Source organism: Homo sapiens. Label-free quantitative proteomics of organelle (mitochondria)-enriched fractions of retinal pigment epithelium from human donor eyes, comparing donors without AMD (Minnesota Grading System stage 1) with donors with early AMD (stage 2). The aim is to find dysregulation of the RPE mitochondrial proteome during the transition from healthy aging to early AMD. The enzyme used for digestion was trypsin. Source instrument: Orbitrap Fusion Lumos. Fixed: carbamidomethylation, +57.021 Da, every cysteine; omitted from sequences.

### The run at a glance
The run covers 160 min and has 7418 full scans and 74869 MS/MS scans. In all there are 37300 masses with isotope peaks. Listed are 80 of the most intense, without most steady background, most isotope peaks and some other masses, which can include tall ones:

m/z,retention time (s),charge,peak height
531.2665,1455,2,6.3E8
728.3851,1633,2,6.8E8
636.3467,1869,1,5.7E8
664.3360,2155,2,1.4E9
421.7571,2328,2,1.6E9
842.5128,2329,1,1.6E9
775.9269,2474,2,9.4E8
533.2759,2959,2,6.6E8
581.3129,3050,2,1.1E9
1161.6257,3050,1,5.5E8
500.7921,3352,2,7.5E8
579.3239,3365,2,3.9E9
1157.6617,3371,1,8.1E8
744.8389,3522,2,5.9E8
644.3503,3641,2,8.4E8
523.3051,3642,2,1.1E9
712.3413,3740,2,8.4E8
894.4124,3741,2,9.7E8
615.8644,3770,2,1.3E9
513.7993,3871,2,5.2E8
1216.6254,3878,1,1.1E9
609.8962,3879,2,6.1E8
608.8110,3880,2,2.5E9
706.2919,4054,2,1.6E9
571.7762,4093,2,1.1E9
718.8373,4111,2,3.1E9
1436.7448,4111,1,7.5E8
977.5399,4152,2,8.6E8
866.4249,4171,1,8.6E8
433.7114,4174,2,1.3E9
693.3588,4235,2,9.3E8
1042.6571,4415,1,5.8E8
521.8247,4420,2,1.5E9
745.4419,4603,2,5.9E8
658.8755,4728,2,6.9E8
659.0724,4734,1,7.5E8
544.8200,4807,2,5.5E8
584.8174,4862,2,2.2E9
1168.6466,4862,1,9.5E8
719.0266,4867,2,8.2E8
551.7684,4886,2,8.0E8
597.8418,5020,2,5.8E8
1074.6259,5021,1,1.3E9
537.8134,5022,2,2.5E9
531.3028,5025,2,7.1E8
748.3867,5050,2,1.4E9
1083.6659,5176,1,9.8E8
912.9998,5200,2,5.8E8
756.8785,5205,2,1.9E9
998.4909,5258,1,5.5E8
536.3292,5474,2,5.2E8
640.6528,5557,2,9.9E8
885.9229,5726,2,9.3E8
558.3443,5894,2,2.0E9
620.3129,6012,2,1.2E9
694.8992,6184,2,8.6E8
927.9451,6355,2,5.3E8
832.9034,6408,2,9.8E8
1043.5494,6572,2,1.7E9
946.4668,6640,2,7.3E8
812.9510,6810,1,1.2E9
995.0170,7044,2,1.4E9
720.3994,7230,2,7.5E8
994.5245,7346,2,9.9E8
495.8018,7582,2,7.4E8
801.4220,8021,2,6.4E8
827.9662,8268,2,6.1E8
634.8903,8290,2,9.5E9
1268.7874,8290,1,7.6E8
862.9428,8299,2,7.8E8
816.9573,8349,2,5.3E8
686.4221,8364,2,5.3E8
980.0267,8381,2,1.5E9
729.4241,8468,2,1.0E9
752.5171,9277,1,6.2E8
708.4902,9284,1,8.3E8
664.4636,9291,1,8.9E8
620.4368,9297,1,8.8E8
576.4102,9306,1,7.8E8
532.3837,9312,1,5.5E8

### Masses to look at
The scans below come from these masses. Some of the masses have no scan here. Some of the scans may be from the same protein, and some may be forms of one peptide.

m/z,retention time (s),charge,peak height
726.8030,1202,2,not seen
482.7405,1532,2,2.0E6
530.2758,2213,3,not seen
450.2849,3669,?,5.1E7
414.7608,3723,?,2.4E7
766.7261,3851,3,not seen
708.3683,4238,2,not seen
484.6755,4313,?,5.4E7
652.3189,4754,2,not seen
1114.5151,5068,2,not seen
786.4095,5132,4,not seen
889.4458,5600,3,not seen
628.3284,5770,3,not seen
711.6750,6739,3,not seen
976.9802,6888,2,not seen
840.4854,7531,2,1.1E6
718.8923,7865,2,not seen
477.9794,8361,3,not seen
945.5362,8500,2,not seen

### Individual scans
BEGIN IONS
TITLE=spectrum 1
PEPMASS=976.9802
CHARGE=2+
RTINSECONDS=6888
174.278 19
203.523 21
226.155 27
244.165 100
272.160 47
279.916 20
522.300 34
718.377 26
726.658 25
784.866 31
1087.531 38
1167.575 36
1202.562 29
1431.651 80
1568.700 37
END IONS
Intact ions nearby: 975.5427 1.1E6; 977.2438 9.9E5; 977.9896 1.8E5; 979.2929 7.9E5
Peptide matches: {"GLTLHGATN(+0.98)GLMYMFTPK": "90%"}
Source protein: Sodium- and chloride-dependent transporter XTRP3 (SLC6A20, Q9NP91)
Assignments: y(2) = 244.17; y(13) = 1431.65; b(3) = 272.16; y(9) = 1087.53; y(14) = 1568.70; b(12) = 1167.58; b(5) = 522.30; y(14)^2 = 784.87; y(10) = 1202.56; y(2)-H2O = 226.16

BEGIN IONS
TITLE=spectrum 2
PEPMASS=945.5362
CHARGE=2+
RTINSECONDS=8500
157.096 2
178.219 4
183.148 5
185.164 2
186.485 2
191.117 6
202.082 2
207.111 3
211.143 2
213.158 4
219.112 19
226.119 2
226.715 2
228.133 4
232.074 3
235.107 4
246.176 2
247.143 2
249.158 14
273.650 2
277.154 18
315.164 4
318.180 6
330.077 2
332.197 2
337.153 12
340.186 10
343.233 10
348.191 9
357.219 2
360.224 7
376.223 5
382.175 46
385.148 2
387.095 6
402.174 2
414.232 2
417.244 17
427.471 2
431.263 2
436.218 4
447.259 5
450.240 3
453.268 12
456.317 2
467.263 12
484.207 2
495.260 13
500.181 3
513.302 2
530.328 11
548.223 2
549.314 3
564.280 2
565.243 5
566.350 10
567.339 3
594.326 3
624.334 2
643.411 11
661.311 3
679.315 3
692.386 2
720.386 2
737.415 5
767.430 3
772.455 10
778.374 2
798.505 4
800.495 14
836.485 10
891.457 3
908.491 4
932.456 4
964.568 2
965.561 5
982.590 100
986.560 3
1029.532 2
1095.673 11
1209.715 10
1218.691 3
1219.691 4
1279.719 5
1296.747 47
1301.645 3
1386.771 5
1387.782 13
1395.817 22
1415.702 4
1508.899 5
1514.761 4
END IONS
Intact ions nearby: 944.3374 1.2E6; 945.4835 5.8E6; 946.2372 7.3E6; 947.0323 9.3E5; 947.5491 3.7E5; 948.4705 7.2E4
Peptide matches: {"FAYLVSNIPIELLGNVK": "99%"}
Source protein: Cytochrome P450 7B1 (CYP7B1, O75881)
Assignments: y(9) = 982.59; y(12) = 1296.75; b(3) = 382.18; y(13) = 1395.82; b(2) = 219.11; internal-YL = 277.15; y(4) = 417.24; internal-YL-CO = 249.16; b(4) = 495.26; a(4) = 467.26; internal-IPIE = 453.27; y(5) = 530.33; y(10) = 1095.67; y(6) = 643.41; internal-PIELL = 566.35; y(15)^2 = 836.49; y(7) = 772.46; internal-PIE = 340.19; y(11) = 1209.72; internal-AYL = 348.19; y(3) = 360.22; a(2) = 191.12; y(12)-NH3 = 1279.72; y(9)-NH3 = 965.56; internal-YLV = 376.22; internal-IP-CO = 183.15; internal-AYLV = 447.26; y(14) = 1508.90; internal-AY = 235.11; internal-NI = 228.13; internal-SNI = 315.16; b(8) = 908.49; internal-LV = 213.16; b(5) = 594.33; b(8)-NH3 = 891.46; internal-AY-CO = 207.11; internal-IP = 211.14; internal-LVSN = 414.23; b(7)-NH3 = 778.37; y(5)-NH3 = 513.30; internal-LV-CO = 185.16; internal-SN = 202.08

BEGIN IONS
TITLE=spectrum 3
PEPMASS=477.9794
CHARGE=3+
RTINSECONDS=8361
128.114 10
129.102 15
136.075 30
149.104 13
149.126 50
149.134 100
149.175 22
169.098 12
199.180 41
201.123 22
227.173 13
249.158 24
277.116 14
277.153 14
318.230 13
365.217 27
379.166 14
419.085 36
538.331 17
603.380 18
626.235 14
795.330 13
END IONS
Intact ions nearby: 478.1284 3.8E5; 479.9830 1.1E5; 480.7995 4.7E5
Peptide matches: {"LLSLPPLPVITLR": "60%"}
Source protein: BLOC-2 complex member HPS5 (HPS5, Q9UPZ3), if the peptide is right
Assignments: a(2) = 199.18; y(11)^2 = 603.38; b(2) = 227.17

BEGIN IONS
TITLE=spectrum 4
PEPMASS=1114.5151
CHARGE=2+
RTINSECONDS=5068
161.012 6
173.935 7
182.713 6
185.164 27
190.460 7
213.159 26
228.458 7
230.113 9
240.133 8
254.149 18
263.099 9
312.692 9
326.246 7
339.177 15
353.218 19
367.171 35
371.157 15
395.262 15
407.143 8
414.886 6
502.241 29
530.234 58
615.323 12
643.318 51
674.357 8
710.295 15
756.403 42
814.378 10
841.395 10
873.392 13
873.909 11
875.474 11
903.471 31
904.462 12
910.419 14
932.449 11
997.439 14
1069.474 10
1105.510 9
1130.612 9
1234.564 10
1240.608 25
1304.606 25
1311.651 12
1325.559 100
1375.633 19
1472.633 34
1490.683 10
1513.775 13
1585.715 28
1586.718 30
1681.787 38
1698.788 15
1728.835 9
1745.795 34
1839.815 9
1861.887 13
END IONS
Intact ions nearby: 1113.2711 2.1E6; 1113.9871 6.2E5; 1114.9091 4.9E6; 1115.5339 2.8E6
Peptide matches: {"TGAHYILFPCASSLCGCSVK": "90%"}
Source protein: Protein FAM234A (FAM234A, Q9H0X4)
Assignments: y(12) = 1325.56; b(5) = 530.23; b(6) = 643.32; b(7) = 756.40; y(15)-NH3 = 1681.79; b(4) = 367.17; y(13) = 1472.63; b(8) = 903.47; y(14) 13C = 1586.72; a(5) = 502.24; y(14) = 1585.72; y(6) = 710.30; y(15) = 1698.79; a(4) = 339.18; y(8) = 910.42; y(9) = 997.44; a(6) = 615.32; a(8) = 875.47; y(15)-NH3^2 = 841.40; b(3) = 230.11; p-H2O^2 = 1105.51

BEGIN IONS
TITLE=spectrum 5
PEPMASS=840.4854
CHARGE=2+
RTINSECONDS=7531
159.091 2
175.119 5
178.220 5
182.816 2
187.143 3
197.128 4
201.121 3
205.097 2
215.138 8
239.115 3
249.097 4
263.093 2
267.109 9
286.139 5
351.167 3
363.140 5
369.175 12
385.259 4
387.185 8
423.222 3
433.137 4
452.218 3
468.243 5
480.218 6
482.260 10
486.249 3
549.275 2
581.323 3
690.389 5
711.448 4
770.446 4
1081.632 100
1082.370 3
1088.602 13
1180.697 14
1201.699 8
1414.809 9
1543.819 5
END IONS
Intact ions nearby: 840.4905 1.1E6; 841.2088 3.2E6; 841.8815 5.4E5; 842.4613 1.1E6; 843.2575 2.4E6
Peptide matches: {"GDITLVPTINGTLPIR": "90%"}
Source protein: Protocadherin-18 (PCDH18, Q9HCL0)
Assignments: y(10) = 1081.63; y(11) = 1180.70; b(4)-H2O = 369.18; b(5)-H2O = 482.26; internal-IT = 215.14; b(4) = 387.19; b(3) = 286.14; y(1) = 175.12; internal-VP = 197.13; y(7) = 770.45; y(3) = 385.26; b(6)-H2O = 581.32; internal-IT-CO = 187.14

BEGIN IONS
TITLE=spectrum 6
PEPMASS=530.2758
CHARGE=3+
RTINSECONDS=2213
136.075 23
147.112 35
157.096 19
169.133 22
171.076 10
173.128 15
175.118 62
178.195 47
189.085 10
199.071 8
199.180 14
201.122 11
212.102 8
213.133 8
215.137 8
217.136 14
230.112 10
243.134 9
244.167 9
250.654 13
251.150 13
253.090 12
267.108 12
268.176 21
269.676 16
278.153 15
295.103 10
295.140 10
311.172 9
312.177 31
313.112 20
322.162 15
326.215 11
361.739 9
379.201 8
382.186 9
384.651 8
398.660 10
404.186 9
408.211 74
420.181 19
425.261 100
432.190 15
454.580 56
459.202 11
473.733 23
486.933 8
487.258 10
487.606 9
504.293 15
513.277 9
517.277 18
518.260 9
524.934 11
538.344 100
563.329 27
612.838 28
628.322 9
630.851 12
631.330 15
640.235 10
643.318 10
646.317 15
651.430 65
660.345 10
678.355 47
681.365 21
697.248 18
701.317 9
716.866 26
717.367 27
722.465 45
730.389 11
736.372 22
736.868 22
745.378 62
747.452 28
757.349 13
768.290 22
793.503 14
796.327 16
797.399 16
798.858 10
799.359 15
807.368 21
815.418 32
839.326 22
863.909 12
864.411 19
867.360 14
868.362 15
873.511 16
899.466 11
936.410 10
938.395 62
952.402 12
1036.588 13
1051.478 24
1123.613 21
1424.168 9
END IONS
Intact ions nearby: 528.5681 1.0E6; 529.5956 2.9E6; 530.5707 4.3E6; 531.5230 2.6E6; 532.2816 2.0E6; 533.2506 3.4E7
Peptide matches: {"VGN(+0.98)GHSNEAALILHR": "95%"}
Source protein: Alpha-mannosidase 2 (MAN2A1, Q16706)
Assignments: y(3) = 425.26; y(4) = 538.34; y(5) = 651.43; y(1) = 175.12; y(14)^2 = 745.38; b(10) = 938.40; y(6) = 722.47; y(2) = 312.18; y(13)^2 13C = 717.37; y(13)^2 = 716.87; b(11) = 1051.48; y(14)-NH3^2 = 736.87; y(14)-H2O^2 = 736.37; y(10) = 1123.61; b(2) = 157.10; b(8) = 796.33; y(4)^2 = 269.68; b(9) 13C = 868.36; y(7) = 793.50; b(9) = 867.36; y(9) = 1036.59; y(5)^2 = 326.22; b(8)^2 = 398.66; y(6)^2 = 361.74; y(3)^2 = 213.13

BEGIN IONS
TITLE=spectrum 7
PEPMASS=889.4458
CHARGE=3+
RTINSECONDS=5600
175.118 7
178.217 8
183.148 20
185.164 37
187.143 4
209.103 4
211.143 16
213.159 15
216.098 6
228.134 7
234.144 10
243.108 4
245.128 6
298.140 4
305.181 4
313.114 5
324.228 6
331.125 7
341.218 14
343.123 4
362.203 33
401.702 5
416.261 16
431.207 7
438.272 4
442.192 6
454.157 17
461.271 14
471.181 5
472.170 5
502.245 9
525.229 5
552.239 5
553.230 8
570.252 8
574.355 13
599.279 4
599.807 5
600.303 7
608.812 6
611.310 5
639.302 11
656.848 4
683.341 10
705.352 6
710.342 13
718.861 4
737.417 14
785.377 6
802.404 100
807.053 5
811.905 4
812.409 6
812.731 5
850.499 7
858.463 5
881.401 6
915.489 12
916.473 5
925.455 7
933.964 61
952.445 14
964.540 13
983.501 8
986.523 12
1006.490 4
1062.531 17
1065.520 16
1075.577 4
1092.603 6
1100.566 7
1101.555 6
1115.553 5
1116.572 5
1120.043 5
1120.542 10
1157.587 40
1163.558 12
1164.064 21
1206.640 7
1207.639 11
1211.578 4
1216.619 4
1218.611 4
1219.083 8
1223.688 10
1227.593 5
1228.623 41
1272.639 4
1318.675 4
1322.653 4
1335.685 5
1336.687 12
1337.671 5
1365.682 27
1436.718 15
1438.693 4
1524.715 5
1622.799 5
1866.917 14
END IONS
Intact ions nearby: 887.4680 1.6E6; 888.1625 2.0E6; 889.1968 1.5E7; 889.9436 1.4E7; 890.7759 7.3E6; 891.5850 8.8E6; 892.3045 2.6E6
Peptide matches: {"LVQSDGTVPFWAHAGNAIPSSDQIR": "99%"}
Source protein: Protein ERGIC-53 (LMAN1, P49257)
Assignments: y(7) = 802.40; y(17)^2 = 933.96; y(12) = 1228.62; y(11) = 1157.59; a(2) = 185.16; y(13) = 1365.68; y(22)^2 13C = 1164.06; internal-IP-CO = 183.15; y(20)^2 = 1062.53; internal-IP = 211.14; y(3) = 416.26; b(2) = 213.16; y(14) = 1436.72; y(17) = 1866.92; b(3) = 341.22; y(14)-NH3^2 = 710.34; y(22)^2 = 1163.56; y(9) = 986.52; y(8) = 915.49; internal-PFWAH = 639.30; y(21)^2 13C = 1120.54; y(13)^2 = 683.34; internal-PFWA = 502.25; y(23)-NH3^2 = 1219.08; y(18)^2 = 983.50; y(10) = 1100.57; internal-PFW = 431.21; internal-VQ = 228.13; internal-QSD = 331.13; y(17)-NH3^2 = 925.46; b(6) = 600.30; y(1) = 175.12; y(7)-NH3 = 785.38; y(15)^2 13C = 812.41; internal-QS = 216.10; internal-PF = 245.13; y(6) = 705.35; y(7)^2 = 401.70; y(23)^2 = 1227.59; y(15) = 1622.80; y(21)^2 = 1120.04; internal-QSD-H2O = 313.11; y(14)^2 = 718.86; internal-AH = 209.10; y(15)^2 = 811.91; internal-AGN = 243.11; b(13) = 1438.69

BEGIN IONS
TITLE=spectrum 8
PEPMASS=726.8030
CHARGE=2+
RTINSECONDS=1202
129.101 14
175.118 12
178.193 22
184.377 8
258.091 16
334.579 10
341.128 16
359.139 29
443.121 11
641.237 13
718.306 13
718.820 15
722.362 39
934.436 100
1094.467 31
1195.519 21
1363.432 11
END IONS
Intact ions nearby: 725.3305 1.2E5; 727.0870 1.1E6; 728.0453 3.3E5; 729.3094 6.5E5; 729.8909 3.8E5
Peptide matches: {"CPTCPDACSTKR": "90%"}
Source protein: Integrin beta-5 (ITGB5, P18084)
Assignments: y(8) = 934.44; y(6) = 722.36; y(9) = 1094.47; b(3) = 359.14; y(10) = 1195.52; b(2) = 258.09; b(3)-H2O = 341.13; y(1) = 175.12

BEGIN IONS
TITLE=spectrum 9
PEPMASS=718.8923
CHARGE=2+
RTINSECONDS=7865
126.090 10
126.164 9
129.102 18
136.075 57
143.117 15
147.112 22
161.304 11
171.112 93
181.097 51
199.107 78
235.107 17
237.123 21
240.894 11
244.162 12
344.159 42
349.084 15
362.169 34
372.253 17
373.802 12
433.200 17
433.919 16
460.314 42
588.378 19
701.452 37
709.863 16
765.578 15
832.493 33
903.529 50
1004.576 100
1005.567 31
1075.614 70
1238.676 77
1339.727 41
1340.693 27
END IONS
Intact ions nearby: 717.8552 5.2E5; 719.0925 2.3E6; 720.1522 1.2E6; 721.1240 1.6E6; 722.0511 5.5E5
Peptide matches: {"PTYATAMLQSLLK": "99%"}
Source protein: Unconventional myosin-VI (MYO6, Q9UM54)
Assignments: y(9) = 1004.58; a(2) = 171.11; b(2) = 199.11; y(11) = 1238.68; y(10) = 1075.61; Y immonium = 136.08; b(2)-H2O = 181.10; y(8) = 903.53; y(4) = 460.31; b(3)-H2O = 344.16; y(12) = 1339.73; y(6) = 701.45; b(3) = 362.17; y(7) = 832.49; y(1) = 147.11; y(1)-H2O = 129.10; internal-YA = 235.11

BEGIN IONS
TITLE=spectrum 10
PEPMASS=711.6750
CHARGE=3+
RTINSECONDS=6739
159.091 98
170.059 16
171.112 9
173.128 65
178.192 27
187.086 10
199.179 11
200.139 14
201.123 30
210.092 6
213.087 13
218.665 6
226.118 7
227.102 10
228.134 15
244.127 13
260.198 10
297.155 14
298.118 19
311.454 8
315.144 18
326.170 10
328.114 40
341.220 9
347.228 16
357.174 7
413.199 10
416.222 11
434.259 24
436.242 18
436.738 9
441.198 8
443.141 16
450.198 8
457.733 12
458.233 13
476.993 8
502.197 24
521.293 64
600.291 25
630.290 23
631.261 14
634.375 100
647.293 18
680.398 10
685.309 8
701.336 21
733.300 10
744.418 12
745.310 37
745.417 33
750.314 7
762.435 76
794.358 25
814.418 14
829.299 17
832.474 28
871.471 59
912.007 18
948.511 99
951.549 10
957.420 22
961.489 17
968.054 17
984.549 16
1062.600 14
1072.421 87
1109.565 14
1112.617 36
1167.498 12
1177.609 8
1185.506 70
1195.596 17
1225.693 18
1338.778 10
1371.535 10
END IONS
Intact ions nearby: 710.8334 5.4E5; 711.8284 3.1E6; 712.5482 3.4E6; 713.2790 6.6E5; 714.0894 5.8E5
Peptide matches: {"KDPTGMDPDDIWQLSSSLK": "99%"}
Source protein: Signal peptidase complex subunit 2 (SPCS2, Q15005)
Assignments: y(6) = 634.38; y(8) = 948.51; W immonium = 159.09; b(10) = 1072.42; y(7) = 762.44; b(11) = 1185.51; internal-LS-CO = 173.13; y(5) = 521.29; internal-DPD = 328.11; b(7) = 745.31; internal-LS = 201.12; y(4) = 434.26; internal-PTGMD = 502.20; b(6) = 630.29; internal-WQ = 315.14; internal-DPDD = 443.14; y(3) = 347.23; internal-DP = 213.09; b(2) = 244.13; y(7)-H2O = 744.42; b(11)-H2O = 1167.50; b(2)-NH3 = 227.10; y(2) = 260.20; internal-PDDI = 441.20; b(2)-H2O = 226.12

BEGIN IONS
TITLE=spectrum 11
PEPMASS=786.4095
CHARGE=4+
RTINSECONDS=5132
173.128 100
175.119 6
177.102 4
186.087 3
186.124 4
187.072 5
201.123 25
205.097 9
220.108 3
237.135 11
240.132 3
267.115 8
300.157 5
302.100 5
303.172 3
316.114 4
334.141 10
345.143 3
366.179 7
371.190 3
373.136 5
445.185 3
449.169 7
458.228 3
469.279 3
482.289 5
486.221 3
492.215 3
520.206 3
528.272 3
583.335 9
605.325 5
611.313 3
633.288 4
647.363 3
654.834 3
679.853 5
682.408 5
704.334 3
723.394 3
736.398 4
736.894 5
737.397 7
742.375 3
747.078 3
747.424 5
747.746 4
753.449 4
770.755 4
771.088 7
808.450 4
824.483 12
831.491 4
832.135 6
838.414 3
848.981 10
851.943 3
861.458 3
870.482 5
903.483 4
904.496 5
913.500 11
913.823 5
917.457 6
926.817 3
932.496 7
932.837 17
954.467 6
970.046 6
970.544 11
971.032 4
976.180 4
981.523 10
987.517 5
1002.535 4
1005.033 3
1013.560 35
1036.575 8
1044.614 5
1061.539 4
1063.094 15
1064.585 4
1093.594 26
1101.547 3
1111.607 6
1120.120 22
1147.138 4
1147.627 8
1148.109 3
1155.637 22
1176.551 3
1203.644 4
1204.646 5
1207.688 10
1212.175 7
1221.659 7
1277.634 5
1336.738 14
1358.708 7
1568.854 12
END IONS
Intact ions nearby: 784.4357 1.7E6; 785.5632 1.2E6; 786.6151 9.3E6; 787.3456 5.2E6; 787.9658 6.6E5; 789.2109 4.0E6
Peptide matches: {"SIFGEDALANVSIEKPIHQGPDAAVTGHIR": "99%"}
Source protein: Coatomer subunit beta (COPB1, P53618)
Assignments: a(2) = 173.13; y(19)^2 = 1013.56; y(11) = 1093.59; b(2) = 201.12; y(22)^2 = 1155.64; y(21)^2 = 1120.12; y(27)^3 13C = 932.84; y(20)^2 = 1063.09; y(15) = 1568.85; y(8) = 824.48; y(17)^2 = 913.50; y(18)^2 13C = 970.54; y(28)^3 = 981.52; y(16)^2 = 848.98; internal-FGE = 334.14; y(5) = 583.34; y(10) = 1036.58; y(14)^2 13C2 = 737.40; internal-FGED = 449.17; y(27)^3 = 932.50; y(13) = 1358.71; y(23)^2 = 1212.18; y(12) = 1221.66; y(22)^3 13C = 771.09; y(18)^2 = 970.05; y(1) = 175.12; y(21)-NH3^2 = 1111.61; y(24)^3 = 832.14; y(14)^2 13C = 736.89; internal-GED = 302.10; y(12)-H2O 13C = 1204.65; y(4) = 482.29; internal-DAL = 300.16; internal-GE = 187.07; y(13)^2 = 679.85; y(25)^3 = 870.48; y(6) = 682.41; y(17)-H2O^2 = 904.50; y(22)-NH3^2 = 1147.14; y(12)-H2O = 1203.64; y(22)^3 = 770.76; y(7) = 753.45; y(23)^3 = 808.45; y(14)^2 = 736.40; y(21)^3 = 747.08; y(19)-NH3^2 = 1005.03; y(12)^2 = 611.31

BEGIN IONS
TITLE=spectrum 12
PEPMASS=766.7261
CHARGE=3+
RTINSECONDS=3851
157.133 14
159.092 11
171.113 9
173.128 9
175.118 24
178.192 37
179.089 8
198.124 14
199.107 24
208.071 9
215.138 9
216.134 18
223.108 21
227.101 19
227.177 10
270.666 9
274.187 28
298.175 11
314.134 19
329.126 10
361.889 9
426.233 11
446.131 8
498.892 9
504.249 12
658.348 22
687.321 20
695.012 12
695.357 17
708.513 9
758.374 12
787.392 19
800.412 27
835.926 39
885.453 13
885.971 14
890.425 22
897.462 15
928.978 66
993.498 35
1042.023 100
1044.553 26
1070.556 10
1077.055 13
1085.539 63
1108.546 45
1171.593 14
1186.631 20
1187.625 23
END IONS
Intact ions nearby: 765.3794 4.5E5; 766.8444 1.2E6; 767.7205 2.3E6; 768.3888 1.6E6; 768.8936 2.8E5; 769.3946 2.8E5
Peptide matches: {"KSPESVALIWERDEPGTEVR": "99%"}
Source protein: Acetyl-coenzyme A synthetase 2-like, mitochondrial (ACSS1, Q9NUB1)
Assignments: y(18)^2 = 1042.02; y(16)^2 = 928.98; y(19)^2 = 1085.54; y(14)^2 = 835.93; y(17)^2 = 993.50; y(2) = 274.19; y(13)^2 = 800.41; y(1) = 175.12; b(2)-NH3 = 199.11; y(6) = 658.35; y(11)^2 = 687.32; internal-PE = 227.10; internal-SPE = 314.13; y(7) = 787.39; b(2) = 216.13; b(2)-H2O = 198.12; y(15)^2 = 885.45; W immonium = 159.09; internal-VA = 171.11

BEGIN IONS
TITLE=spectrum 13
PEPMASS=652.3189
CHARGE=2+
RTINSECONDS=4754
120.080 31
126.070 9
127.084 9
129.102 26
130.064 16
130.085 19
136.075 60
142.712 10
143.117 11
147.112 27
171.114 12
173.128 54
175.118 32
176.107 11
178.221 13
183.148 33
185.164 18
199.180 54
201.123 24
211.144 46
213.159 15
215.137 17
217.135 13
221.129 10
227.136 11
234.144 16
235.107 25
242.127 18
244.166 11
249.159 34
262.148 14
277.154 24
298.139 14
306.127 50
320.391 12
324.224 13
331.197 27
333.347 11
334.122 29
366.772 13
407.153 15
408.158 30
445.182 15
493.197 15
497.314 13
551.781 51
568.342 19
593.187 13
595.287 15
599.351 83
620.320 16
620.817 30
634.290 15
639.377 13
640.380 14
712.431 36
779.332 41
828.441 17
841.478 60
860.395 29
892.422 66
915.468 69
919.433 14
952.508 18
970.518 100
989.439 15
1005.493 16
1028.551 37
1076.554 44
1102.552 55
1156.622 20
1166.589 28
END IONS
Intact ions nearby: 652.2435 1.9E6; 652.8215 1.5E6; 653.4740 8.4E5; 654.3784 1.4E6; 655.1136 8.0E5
Peptide matches: {"M(+15.99)WEELPEVVR": "98%"}
Source protein: D-beta-hydroxybutyrate dehydrogenase, mitochondrial (BDH1, Q02338)
Assignments: y(8) = 970.52; y(5) = 599.35; y(7) = 841.48; a(2) = 306.13; y(6) = 712.43; y(1) = 175.12; b(2) = 334.12; y(8)-H2O = 952.51; p-CH4SO^2 = 620.32

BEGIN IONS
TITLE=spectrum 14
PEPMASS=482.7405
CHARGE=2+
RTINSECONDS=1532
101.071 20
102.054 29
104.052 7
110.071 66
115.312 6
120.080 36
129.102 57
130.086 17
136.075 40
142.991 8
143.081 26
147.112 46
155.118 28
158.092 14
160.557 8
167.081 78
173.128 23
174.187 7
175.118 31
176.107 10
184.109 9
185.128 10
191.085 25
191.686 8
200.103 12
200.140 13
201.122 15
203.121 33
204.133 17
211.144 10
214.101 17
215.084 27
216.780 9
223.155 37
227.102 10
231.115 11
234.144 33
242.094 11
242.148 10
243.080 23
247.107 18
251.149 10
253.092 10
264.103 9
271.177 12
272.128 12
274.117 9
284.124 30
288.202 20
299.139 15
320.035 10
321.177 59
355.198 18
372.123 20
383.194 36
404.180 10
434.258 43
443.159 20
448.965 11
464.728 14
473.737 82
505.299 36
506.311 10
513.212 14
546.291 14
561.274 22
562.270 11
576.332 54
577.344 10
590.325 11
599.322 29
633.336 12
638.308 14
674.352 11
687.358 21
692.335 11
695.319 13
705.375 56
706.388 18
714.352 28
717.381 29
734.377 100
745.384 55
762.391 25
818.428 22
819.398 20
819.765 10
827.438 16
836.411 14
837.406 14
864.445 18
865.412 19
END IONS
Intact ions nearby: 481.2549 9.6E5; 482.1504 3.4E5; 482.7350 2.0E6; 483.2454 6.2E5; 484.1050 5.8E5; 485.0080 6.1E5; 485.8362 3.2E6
Peptide matches: {"QMEAALSSK": "99%"}
Source protein: Mitochondrial peptide methionine sulfoxide reductase (MSRA, Q9UJ68)
Assignments: p-H2O^2 = 473.74; y(3) = 321.18; y(1)-H2O = 129.10; y(7) = 705.38; y(6) = 576.33; y(1) = 147.11; y(4) = 434.26; y(5) = 505.30; y(2) = 234.14; E immonium = 102.05; b(2)-NH3 = 243.08; y(7)-H2O = 687.36; a(1) = 101.07; b(4)-NH3 = 443.16; y(8)-NH3 = 819.40; b(3)-NH3 = 372.12; y(1)-NH3 = 130.09; b(5)-H2O = 513.21; y(8) = 836.41; b(2)-H2O = 242.09; M immonium = 104.05

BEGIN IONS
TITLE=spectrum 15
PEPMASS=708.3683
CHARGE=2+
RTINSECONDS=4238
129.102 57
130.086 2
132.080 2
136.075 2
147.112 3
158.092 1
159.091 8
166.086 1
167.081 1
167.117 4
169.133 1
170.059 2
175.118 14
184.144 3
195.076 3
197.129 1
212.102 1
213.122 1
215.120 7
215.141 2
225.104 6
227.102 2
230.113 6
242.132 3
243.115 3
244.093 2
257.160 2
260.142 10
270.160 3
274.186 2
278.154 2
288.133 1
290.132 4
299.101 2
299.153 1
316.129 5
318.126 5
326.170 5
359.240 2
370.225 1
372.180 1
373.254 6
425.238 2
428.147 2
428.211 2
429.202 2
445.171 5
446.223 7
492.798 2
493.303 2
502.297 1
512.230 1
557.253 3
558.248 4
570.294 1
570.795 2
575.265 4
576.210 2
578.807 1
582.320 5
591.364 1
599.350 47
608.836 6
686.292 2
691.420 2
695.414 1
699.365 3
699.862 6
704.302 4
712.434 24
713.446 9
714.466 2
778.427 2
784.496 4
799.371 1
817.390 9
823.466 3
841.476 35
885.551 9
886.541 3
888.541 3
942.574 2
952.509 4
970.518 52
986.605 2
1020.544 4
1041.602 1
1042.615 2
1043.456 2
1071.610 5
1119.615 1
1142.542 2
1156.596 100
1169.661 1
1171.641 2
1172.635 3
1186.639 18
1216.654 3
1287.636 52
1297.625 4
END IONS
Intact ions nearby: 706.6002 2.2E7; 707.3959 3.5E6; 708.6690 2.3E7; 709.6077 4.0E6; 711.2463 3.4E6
Against scan 13, this peptide measures about 112.10 Da heavier. Recurring here: that scan's y(1), y(5), y(6), y(7) and y(8). Shifted by that mass: scan 13's b(2) to 446.22 (b(3) here).
Peptide matches: {"KMWEELPEVVR": "99%"}
Source protein: D-beta-hydroxybutyrate dehydrogenase, mitochondrial (BDH1, Q02338)
Assignments: y(9) = 1156.60; y(8) = 970.52; y(10) = 1287.64; y(5) = 599.35; y(7) = 841.48; y(6) = 712.43; y(1) = 175.12; b(2) = 260.14; b(6) = 817.39; W immonium = 159.09; b(3) = 446.22; y(3) = 373.25; p-NH3^2 = 699.86; internal-WEE = 445.17; internal-WE = 316.13; y(5)-NH3 = 582.32; internal-MW = 318.13; internal-PEV = 326.17; internal-MW-CO = 290.13; b(4) = 575.27; y(8)-H2O = 952.51; b(5) = 704.30; p-H2O^2 = 699.37; b(2)-NH3 = 243.12; y(7)-H2O = 823.47; b(2)-H2O = 242.13; b(4)-H2O = 557.25; b(3)-H2O = 428.21; y(2) = 274.19; internal-PE = 227.10; internal-MWEE = 576.21; b(5)-H2O = 686.29; b(9) = 1142.54; y(9)-NH3^2 13C = 570.80; y(2)-NH3 = 257.16; internal-PEVV = 425.24; y(4) = 502.30; y(9)-NH3^2 = 570.29; b(6)-H2O = 799.37; y(1)-NH3 = 158.09; internal-WE-CO = 288.13; y(6)-NH3 = 695.41; y(9)^2 = 578.81

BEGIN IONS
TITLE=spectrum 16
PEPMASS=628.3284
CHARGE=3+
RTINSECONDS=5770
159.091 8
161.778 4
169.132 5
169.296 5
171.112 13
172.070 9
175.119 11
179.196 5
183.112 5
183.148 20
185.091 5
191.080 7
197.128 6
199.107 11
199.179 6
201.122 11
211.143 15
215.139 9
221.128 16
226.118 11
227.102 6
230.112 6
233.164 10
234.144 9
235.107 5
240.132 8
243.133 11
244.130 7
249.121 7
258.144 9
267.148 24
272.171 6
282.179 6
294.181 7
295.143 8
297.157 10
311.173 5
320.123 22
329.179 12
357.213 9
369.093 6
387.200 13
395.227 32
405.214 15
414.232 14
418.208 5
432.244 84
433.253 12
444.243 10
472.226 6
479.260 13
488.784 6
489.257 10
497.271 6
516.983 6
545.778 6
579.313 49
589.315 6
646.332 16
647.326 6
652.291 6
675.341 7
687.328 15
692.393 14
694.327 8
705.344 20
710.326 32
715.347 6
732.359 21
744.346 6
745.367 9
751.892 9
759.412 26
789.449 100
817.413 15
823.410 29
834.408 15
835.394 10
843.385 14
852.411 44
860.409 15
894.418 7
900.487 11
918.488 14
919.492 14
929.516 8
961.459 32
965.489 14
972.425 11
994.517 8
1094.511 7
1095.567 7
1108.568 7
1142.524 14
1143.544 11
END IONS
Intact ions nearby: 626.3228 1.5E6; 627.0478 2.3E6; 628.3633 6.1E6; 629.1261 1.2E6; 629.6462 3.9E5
Peptide matches: {"DKISSSSFIEPIFPTSK": "99%"}
Source protein: Protein O-mannosyl-transferase TMTC3 (TMTC3, Q6ZXV5)
Assignments: y(7) = 789.45; y(4) = 432.24; y(5) = 579.31; b(8) = 852.41; y(7)^2 = 395.23; b(7) = 705.34; b(8)-H2O = 834.41; b(7)-H2O = 687.33; y(4)-H2O = 414.23; y(6) = 692.39; y(8) 13C = 919.49; y(8) = 918.49; b(9) = 965.49; y(8)-H2O = 900.49; b(2)-H2O = 226.12; b(4) = 444.24; b(3) = 357.21; y(2) = 234.14; b(2) = 244.13; b(2)-NH3 = 227.10

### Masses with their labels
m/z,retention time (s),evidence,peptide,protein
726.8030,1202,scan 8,CPTCPDACSTKR,ITGB5
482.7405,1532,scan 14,QMEAALSSK,MSRA
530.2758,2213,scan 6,VGN(+0.98)GHSNEAALILHR,MAN2A1
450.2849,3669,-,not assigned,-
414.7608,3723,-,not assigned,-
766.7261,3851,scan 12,KSPESVALIWERDEPGTEVR,ACSS1
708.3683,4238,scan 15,KMWEELPEVVR,BDH1
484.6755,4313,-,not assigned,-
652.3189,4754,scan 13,M(+15.99)WEELPEVVR,BDH1
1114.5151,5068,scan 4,TGAHYILFPCASSLCGCSVK,FAM234A
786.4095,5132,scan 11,SIFGEDALANVSIEKPIHQGPDAAVTGHIR,COPB1
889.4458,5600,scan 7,LVQSDGTVPFWAHAGNAIPSSDQIR,LMAN1
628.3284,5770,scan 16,DKISSSSFIEPIFPTSK,TMTC3
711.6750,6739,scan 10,KDPTGMDPDDIWQLSSSLK,SPCS2
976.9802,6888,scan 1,GLTLHGATN(+0.98)GLMYMFTPK,SLC6A20
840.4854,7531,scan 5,GDITLVPTINGTLPIR,PCDH18
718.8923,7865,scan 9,PTYATAMLQSLLK,MYO6
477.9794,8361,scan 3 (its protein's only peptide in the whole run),LLSLPPLPVITLR (uncertain),"HPS5, if the peptide is right (rests on one peptide)"
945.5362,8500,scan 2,FAYLVSNIPIELLGNVK,CYP7B1

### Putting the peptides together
- Scans 13 and 15: 2 peptides of D-beta-hydroxybutyrate dehydrogenase, mitochondrial (BDH1, Q02338). These scans cover residues 259-269 of its 343 residues.